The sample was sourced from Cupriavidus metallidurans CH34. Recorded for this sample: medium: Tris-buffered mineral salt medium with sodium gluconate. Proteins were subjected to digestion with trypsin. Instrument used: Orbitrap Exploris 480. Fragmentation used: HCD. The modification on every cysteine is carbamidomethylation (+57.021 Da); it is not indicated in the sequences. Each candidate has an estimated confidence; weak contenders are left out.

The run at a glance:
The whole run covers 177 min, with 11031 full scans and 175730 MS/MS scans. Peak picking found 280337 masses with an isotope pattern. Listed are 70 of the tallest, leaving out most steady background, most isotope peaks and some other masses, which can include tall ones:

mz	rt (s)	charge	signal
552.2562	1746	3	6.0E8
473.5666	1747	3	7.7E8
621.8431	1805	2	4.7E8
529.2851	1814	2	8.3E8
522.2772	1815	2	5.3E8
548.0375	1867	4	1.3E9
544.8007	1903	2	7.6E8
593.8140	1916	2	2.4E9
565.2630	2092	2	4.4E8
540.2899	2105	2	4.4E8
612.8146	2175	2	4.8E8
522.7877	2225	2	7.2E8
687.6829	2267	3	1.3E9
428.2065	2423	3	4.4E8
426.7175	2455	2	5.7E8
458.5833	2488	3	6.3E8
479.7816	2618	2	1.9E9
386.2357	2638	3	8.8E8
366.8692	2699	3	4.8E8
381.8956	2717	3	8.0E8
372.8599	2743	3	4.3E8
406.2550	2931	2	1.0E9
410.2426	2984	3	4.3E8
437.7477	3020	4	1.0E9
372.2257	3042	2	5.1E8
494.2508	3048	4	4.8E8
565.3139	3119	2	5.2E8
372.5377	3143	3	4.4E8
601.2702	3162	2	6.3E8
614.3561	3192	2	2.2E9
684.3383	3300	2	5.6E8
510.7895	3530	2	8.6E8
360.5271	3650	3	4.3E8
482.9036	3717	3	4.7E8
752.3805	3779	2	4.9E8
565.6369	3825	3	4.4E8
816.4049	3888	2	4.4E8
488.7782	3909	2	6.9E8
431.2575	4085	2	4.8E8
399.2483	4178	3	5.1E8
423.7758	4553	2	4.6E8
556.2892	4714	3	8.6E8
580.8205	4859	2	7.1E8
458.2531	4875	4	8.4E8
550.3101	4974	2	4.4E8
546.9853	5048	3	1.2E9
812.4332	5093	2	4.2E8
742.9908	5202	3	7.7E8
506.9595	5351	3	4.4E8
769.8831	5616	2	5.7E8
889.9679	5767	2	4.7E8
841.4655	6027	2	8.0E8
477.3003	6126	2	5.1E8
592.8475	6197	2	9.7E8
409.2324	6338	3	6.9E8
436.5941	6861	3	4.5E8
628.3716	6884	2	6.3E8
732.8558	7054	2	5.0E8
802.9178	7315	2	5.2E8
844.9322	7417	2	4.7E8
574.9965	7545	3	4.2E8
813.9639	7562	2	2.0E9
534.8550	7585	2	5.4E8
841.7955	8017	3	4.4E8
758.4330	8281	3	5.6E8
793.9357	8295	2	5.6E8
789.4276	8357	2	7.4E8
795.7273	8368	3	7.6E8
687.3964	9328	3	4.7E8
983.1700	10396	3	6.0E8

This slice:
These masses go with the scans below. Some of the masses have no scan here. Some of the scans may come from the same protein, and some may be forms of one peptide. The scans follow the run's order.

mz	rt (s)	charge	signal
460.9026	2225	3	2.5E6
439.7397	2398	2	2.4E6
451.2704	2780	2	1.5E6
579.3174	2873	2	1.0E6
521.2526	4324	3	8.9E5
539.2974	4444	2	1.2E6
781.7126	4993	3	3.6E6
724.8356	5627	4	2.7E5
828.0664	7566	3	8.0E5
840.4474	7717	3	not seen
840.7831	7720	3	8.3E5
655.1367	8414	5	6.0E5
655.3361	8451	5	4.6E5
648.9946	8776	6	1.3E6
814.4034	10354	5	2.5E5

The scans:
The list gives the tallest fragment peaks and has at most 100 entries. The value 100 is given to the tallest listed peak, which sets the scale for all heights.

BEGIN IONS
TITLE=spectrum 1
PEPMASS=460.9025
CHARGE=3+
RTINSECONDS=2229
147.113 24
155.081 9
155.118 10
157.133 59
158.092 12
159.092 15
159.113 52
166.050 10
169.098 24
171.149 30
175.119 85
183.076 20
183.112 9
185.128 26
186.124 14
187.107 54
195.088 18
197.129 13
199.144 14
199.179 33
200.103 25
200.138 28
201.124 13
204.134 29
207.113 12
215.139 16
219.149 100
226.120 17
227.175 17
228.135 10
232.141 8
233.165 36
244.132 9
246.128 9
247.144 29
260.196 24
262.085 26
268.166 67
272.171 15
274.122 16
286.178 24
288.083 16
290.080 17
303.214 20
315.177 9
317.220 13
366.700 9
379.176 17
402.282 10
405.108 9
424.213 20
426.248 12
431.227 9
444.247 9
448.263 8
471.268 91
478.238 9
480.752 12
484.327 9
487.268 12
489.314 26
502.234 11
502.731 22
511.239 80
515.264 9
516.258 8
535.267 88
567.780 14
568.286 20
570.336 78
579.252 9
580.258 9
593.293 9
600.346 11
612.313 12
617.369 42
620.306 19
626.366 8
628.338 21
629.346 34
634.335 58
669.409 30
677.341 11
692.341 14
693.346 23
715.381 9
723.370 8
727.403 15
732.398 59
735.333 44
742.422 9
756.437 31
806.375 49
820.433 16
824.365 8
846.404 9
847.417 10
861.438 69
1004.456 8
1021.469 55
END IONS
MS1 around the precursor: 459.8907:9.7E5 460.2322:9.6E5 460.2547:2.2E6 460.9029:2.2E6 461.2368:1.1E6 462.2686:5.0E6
Shortlist: {"VFLCEDQSVKR": "99%"}
Peaks accounted for: 219.15 a_2+, 175.12 y_1+, 511.24 y_8++, 861.44 y_7+, 732.40 y_6+, 1021.47 y_8+, 617.37 y_5+, 247.14 b_2+, 489.31 y_4+, 502.73 y_8-NH3++, 303.21 y_2+, 567.78 y_9++, 158.09 y_1-NH3+, 600.35 y_5-NH3+, 502.23 y_8-H2O++, 402.28 y_3+, 405.11 internal CED, 431.23 y_7++, 366.70 y_6++, 715.38 y_6-NH3+, 1004.46 y_8-NH3+

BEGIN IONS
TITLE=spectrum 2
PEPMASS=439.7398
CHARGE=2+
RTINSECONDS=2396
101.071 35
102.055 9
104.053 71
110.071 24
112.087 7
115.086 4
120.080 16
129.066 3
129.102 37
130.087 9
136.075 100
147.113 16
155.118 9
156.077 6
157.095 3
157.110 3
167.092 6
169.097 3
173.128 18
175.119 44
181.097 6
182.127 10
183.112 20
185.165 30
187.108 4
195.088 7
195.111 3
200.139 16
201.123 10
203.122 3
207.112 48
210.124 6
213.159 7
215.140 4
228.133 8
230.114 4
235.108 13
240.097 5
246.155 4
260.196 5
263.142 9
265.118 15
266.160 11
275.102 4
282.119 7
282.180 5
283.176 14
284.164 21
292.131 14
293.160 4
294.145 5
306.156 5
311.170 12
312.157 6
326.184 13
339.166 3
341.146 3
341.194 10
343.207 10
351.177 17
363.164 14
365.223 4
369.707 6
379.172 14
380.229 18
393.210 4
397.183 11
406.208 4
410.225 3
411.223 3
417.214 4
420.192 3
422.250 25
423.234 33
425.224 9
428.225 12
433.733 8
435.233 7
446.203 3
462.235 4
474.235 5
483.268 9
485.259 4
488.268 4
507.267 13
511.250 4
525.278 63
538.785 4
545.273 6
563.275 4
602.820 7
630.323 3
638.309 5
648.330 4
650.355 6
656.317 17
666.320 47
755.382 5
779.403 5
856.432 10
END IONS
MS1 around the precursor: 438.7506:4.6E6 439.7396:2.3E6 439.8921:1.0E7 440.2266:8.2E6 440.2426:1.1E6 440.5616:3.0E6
Shortlist: {"VIGATFDR": "30%"}
Peaks accounted for: 666.32 y_6+, 175.12 y_1+, 185.17 a_2+, 120.08 immonium F, 112.09 immonium R-NH3, 213.16 b_2+, 779.40 y_7+, 157.11 y_1-H2O+, 420.19 y_3-NH3+
Further peaks fit a co-eluting peptide: AYQVTVMPSGHK [z=3] - 147.11 y_1+, 235.11 b_2+, 341.19 y_3+, 363.16 b_3+, 428.23 y_4+, 462.24 b_4+, 525.28 y_5+, 656.32 y_6+, 755.38 y_7+, 856.43 y_8+

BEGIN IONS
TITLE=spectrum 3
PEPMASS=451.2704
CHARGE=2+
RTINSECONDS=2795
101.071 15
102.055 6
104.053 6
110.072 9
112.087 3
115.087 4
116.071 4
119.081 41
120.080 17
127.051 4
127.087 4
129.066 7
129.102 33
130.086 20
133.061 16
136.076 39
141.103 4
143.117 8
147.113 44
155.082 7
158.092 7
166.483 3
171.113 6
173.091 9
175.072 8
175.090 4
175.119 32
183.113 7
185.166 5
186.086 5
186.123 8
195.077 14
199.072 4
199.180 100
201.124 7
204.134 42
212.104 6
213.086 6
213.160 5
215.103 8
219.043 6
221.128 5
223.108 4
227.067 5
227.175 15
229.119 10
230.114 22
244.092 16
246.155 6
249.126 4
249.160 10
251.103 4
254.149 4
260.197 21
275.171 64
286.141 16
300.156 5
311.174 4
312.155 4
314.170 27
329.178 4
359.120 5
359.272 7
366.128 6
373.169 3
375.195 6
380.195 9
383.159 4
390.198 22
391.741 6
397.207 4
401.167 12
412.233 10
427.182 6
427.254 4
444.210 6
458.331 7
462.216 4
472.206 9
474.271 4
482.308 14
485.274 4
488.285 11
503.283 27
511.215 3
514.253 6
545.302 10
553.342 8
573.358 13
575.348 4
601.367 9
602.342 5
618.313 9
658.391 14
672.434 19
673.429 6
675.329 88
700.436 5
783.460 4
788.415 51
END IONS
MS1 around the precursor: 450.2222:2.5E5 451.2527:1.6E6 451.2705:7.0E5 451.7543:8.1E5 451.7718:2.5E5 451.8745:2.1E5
Shortlist: {"TQVDVVLK": "99%"}
Peaks accounted for: 147.11 y_1+, 129.10 y_1-H2O+, 230.11 b_2+, 260.20 y_2+, 130.09 y_1-NH3+, 672.43 y_6+, 101.07 immonium Q, 573.36 y_5+, 458.33 y_4+, 359.27 y_3+, 444.21 b_4+, 427.18 b_4-NH3+, 391.74 y_7-H2O++, 213.09 b_2-NH3+, 212.10 b_2-H2O+, 311.17 b_3-H2O+, 783.46 y_7-NH3+, 312.16 b_3-NH3+, 329.18 b_3+

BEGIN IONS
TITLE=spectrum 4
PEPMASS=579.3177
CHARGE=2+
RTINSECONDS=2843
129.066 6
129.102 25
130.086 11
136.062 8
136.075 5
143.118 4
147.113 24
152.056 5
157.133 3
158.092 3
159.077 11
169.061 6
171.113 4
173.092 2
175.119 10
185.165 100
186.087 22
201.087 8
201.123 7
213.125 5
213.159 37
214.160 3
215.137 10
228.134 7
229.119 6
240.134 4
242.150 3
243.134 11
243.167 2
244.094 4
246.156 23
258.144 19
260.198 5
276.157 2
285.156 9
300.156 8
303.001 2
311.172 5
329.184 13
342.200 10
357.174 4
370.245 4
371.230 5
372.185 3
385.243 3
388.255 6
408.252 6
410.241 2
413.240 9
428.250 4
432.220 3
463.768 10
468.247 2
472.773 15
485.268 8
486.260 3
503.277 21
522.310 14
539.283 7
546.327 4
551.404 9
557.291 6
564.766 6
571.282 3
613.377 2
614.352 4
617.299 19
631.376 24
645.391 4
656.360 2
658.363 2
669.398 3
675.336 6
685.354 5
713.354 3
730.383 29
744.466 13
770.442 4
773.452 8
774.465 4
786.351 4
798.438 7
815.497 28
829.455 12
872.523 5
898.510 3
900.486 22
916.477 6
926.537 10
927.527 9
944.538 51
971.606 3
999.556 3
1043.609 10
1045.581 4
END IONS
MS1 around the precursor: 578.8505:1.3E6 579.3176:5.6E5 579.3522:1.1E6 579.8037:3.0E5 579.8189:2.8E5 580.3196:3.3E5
Shortlist: {"TGVAVINAADAR": "99%"}
Peaks accounted for: 730.38 y_7+, 246.16 y_2+, 900.49 y_9+, 258.14 b_3+, 617.30 y_6+, 329.18 b_4+, 829.46 y_8+, 159.08 b_2+, 175.12 y_1+, 228.13 internal GVA, 311.17 b_4-H2O+, 428.25 b_5+, 240.13 b_3-H2O+, 432.22 y_4+, 999.56 y_10+, 713.35 y_7-NH3+, 158.09 y_1-NH3+, 410.24 b_5-H2O+

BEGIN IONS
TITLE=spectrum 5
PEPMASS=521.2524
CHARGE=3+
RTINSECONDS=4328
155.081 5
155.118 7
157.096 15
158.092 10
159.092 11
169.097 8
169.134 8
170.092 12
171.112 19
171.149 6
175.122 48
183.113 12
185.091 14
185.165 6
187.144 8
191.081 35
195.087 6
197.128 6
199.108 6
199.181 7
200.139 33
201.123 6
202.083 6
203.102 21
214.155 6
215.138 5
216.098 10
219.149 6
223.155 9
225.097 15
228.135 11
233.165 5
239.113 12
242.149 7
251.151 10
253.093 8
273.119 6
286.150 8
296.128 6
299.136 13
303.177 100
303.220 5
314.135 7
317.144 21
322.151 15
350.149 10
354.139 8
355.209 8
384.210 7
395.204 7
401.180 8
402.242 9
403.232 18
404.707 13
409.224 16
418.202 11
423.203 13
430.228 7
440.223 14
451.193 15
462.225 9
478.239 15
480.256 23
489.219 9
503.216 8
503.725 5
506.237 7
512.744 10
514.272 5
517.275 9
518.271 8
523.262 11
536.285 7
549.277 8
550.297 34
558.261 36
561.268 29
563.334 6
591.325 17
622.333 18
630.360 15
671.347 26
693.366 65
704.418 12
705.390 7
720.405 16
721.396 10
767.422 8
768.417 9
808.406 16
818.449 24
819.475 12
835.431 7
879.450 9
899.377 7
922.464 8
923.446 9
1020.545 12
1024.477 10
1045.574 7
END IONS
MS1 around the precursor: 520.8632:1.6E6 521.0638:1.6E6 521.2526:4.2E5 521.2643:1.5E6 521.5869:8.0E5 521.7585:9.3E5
Shortlist: {"HTGLACSDGLFLDR": "99%"}
Peaks accounted for: 175.12 y_1+, 550.30 y_4+, 480.26 b_5+, 403.23 y_3+, 409.22 b_4+, 720.41 y_6+, 239.11 b_2+, 158.09 y_1-NH3+, 922.46 y_8+, 835.43 y_7+, 899.38 b_9+, 273.12 y_2-NH3+

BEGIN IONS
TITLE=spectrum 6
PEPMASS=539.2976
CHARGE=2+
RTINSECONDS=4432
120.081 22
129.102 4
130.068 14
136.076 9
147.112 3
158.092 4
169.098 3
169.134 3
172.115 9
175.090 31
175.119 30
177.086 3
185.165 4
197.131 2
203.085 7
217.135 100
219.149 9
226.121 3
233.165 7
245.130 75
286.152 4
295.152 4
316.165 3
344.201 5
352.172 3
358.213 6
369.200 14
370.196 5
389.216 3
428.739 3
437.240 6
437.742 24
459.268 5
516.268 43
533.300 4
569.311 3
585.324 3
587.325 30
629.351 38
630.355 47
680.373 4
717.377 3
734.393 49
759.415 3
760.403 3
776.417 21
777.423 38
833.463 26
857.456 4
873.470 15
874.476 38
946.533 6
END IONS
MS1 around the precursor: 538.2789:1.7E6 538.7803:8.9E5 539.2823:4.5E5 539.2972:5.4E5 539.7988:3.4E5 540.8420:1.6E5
Shortlist: {"MLVFGAGVQR": "99%"}
Peaks accounted for: 217.14 a_2+, 245.13 b_2+, 734.39 y_7+, 587.33 y_6+, 175.12 y_1+, 833.46 y_8+, 120.08 immonium F, 459.27 y_4+, 344.20 b_3+, 286.15 y_2-NH3+, 158.09 y_1-NH3+

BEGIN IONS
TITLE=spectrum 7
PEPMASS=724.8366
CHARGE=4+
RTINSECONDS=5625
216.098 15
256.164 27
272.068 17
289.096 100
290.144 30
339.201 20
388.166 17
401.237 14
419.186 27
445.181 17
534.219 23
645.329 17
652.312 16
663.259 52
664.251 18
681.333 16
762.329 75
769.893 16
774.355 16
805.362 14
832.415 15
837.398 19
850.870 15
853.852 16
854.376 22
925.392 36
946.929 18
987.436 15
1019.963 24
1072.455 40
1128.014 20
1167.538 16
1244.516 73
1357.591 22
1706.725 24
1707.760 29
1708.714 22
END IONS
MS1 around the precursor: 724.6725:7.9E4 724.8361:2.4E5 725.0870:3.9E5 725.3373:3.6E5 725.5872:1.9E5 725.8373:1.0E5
Shortlist: {"CQVGVVTNFGKPDHIGDFYVEDEDR": "99%"}
Peaks accounted for: 289.10 b_2+, 762.33 y_6+, 1244.52 y_10+, 663.26 y_5+, 1072.46 y_8+, 925.39 y_7+, 290.14 y_2+, 419.19 y_3+, 256.16 internal VGV, 1706.73 y_14+, 1019.96 y_17++, 534.22 y_4+, 1357.59 y_11+, 272.07 b_2-NH3+, 388.17 b_3+, 445.18 b_4+, 216.10 internal TN

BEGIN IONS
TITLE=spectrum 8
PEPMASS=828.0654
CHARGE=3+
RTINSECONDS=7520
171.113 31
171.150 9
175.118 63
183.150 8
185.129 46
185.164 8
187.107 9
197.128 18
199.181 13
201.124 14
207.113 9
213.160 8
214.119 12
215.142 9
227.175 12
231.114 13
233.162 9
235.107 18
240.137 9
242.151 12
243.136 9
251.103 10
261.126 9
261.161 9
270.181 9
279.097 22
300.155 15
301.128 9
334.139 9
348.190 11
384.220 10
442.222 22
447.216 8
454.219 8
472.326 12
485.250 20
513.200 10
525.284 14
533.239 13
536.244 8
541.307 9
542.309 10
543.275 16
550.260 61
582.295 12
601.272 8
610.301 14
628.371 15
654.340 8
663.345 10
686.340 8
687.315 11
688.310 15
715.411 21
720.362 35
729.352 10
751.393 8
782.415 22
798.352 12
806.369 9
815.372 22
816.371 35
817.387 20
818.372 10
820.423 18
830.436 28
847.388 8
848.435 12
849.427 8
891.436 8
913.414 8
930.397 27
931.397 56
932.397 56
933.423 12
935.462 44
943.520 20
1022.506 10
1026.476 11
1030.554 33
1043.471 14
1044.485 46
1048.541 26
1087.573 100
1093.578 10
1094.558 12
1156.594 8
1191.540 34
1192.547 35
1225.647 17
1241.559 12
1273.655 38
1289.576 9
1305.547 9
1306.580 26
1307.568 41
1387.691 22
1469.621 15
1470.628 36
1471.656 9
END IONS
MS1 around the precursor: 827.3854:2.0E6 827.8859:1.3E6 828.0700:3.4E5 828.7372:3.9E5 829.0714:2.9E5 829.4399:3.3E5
Shortlist: {"AVEAAVFENDSGMILSQGLPYDR": "99%"}
Peaks accounted for: 175.12 y_1+, 550.26 y_4+, 935.46 y_8+, 720.36 y_6+, 171.11 b_2+, 1048.54 y_9+, 442.22 b_5+, 300.16 b_3+, 533.24 y_4-NH3+, 848.44 y_7+, 663.35 y_5+
Further peaks fit a co-eluting peptide: ALYDFLDQSDFYR [z=2] - 185.13 b_2+, 348.19 b_3+, 485.25 y_3+, 815.37 y_6+, 930.40 y_7+, 1043.47 y_8+

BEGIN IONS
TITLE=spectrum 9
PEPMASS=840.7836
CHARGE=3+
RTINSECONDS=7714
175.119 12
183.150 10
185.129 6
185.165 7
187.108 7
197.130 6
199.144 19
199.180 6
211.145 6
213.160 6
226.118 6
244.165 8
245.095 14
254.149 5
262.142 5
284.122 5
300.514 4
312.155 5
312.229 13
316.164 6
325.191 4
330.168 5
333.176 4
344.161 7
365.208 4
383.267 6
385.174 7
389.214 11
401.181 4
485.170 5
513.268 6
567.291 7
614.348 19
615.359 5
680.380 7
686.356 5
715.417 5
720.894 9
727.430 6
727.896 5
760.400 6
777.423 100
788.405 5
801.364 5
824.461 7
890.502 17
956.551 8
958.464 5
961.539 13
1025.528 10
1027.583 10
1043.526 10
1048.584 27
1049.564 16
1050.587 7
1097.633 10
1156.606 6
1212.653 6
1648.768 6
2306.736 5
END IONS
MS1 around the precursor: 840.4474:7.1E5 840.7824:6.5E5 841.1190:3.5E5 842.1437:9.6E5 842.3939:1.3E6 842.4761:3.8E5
Shortlist: {"VVLATGNSETALTDVSAIPLTYAGR with an M+1 precursor": "99%"}
Peaks accounted for: 777.42 y_7+, 1048.58 y_10+, 199.14 b_2+, 890.50 y_8+, 312.23 b_3+, 961.54 y_9+, 175.12 y_1+, 389.21 y_7++, 1025.53 b_11-H2O+, 1043.53 b_11+, 183.15 internal IP-CO, 185.17 internal VL-CO, 187.11 internal VS, 680.38 y_6+, 567.29 y_5+, 760.40 y_7-NH3+, 211.15 internal IP, 185.13 internal LA, 1156.61 b_12+, 213.16 internal VL, 383.27 b_4+, 312.16 internal LTD-H2O, 330.17 internal LTD

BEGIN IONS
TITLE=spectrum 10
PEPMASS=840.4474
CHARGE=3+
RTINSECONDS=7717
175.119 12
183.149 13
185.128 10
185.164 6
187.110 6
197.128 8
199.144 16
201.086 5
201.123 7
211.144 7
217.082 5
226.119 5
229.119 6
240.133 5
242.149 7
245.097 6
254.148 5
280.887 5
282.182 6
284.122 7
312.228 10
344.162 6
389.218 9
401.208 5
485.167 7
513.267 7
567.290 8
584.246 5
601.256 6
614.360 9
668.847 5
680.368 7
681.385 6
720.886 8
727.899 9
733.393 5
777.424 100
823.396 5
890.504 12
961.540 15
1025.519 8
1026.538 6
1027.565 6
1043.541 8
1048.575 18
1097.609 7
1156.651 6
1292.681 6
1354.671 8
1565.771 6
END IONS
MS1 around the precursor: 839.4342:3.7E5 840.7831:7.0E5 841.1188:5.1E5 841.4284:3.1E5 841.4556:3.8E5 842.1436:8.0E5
Shortlist: {"VVLATGNSETALTDVSAIPLTYAGR": "90%"}
Peaks accounted for: 777.42 y_7+, 1048.58 y_10+, 199.14 b_2+, 961.54 y_9+, 183.15 internal IP-CO, 890.50 y_8+, 175.12 y_1+, 185.13 internal LA, 312.23 b_3+, 389.22 y_7++, 1043.54 b_11+, 1354.67 b_14-H2O+, 1025.52 b_11-H2O+, 567.29 y_5+, 211.14 internal IP, 680.37 y_6+, 282.18 internal AIP, 217.08 internal SE

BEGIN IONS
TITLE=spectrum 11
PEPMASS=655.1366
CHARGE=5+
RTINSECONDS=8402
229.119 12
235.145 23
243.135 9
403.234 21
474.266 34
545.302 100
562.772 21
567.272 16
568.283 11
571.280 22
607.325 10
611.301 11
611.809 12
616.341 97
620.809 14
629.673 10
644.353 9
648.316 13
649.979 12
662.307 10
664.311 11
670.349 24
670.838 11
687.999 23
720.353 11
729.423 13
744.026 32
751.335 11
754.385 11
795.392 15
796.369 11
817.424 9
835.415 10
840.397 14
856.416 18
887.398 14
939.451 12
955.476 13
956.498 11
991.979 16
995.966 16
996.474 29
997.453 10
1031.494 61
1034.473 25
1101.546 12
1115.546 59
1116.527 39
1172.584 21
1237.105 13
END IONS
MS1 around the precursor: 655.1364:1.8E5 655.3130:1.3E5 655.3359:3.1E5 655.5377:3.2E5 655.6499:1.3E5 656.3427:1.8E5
Shortlist: {"FTLFEHHGATVVVDDAHNAPALEALAAALDR": "90%"}
Peaks accounted for: 545.30 y_5+, 616.34 y_6+, 1031.49 b_19++, 1115.55 b_21++, 474.27 y_4+, 744.03 b_21+++, 996.47 b_18++ isotope, 670.35 b_12++, 688.00 b_19+++, 571.28 b_10++, 403.23 y_3+, 995.97 b_18++, 620.81 b_11++, 729.42 y_7+, 611.81 b_11-H2O++, 229.12 internal LD, 720.35 b_20+++, 664.31 b_18+++, 243.14 internal LE

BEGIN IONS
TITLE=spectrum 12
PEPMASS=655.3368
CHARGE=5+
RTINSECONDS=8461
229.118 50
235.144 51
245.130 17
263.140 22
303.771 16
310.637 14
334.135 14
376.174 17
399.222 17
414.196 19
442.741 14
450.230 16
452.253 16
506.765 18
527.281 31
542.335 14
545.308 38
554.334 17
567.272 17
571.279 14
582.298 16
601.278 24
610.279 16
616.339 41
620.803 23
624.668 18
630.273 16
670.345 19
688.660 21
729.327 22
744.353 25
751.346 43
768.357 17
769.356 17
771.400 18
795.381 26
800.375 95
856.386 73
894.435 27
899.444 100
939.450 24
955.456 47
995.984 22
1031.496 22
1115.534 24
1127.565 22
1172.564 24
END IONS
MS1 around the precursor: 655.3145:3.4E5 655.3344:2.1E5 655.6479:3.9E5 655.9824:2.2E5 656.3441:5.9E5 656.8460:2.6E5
Shortlist: {"FTLFEHHGATVVVDDAHNAPALEALAAALDR with an M+1 precursor": "90%"}
Peaks accounted for: 616.34 y_6+, 545.31 y_5+, 894.44 b_7-H2O+, 1115.53 b_21++, 620.80 b_11++, 1031.50 b_19++, 995.98 b_18++, 670.35 b_12++, 571.28 b_10++

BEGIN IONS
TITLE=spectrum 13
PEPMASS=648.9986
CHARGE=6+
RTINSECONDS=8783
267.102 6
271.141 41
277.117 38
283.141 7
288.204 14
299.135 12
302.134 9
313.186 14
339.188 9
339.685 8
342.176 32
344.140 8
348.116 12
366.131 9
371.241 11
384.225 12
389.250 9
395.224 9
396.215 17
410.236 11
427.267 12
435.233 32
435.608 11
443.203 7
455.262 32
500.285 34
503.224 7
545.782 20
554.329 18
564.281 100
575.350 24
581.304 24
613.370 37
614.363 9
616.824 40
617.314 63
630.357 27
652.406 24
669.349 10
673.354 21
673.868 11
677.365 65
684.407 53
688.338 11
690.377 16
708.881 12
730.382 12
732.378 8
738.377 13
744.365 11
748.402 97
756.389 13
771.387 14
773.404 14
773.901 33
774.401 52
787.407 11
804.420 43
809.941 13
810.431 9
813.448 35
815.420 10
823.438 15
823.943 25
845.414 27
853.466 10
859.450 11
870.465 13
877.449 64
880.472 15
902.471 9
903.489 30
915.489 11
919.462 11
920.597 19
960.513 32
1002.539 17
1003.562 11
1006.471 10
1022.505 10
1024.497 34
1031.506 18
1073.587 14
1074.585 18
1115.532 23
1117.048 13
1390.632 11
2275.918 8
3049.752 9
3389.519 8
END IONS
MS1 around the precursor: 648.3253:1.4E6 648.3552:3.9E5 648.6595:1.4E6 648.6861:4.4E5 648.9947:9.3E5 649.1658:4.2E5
Shortlist: {"FTLFEHHGATVVVDDAHNAPALEALAAALDRFPSER with an M+1 precursor": "90%"}
Peaks accounted for: 617.31 y_5-H2O+, 774.40 y_6-NH3+, 616.82 y_11++, 773.90 y_14++ isotope, 581.30 y_10++, 1115.53 b_21++, 673.35 y_12++, 545.78 y_9++, 1031.51 b_19++, 396.22 y_6++, 773.40 y_14++, 708.88 y_13++, 1022.51 b_19-H2O++

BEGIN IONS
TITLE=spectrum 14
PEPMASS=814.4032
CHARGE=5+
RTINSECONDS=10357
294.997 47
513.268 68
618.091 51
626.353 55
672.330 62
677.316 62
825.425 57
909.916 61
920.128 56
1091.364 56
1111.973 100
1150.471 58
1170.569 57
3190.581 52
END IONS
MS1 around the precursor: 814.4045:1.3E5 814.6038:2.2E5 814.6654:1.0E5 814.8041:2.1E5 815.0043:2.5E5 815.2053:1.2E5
Shortlist: {"AAVEAALAQLVAGDLLVLQCDEGSTDSTVEQVHQWMGR": "60%"}
Peaks accounted for: 513.27 b_6+, 677.32 y_5+, 1170.57 y_9+, 626.35 b_7+

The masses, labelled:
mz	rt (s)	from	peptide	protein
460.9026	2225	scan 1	VFLCEDQSVKR	cphA2
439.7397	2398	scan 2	VIGATFDR (only a guess)	cphA2, if the peptide is right
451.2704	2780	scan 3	TQVDVVLK	cphA2
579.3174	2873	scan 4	TGVAVINAADAR	cphA2
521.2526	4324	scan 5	HTGLACSDGLFLDR	cphA2
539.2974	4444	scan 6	MLVFGAGVQR	cphA2
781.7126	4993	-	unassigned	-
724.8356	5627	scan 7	CQVGVVTNFGKPDHIGDFYVEDEDR	cphA2
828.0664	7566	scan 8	AVEAAVFENDSGMILSQGLPYDR	cphA2
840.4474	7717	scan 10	VVLATGNSETALTDVSAIPLTYAGR	cphA2
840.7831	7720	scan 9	VVLATGNSETALTDVSAIPLTYAGR with an M+1 precursor	cphA2
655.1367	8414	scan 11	FTLFEHHGATVVVDDAHNAPALEALAAALDR	cphA2
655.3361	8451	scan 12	FTLFEHHGATVVVDDAHNAPALEALAAALDR with an M+1 precursor	cphA2
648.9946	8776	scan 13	FTLFEHHGATVVVDDAHNAPALEALAAALDRFPSER with an M+1 precursor	cphA2
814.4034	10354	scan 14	AAVEAALAQLVAGDLLVLQCDEGSTDSTVEQVHQWMGR (uncertain)	cphA2, if the peptide is right

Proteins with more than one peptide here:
- Scans 1, 3, 4, 5, 6, 7, 8, 9, 10, 11, 12 and 13: 10 peptides of Cyanophycin synthetase (cphA2, Q1LQI6). These scans cover residues 514-527, 552-599, 606-625, 667-691, 734-769, 771-780 and 799-809 of its 883 residues. Scans 2 and 14 may belong here too.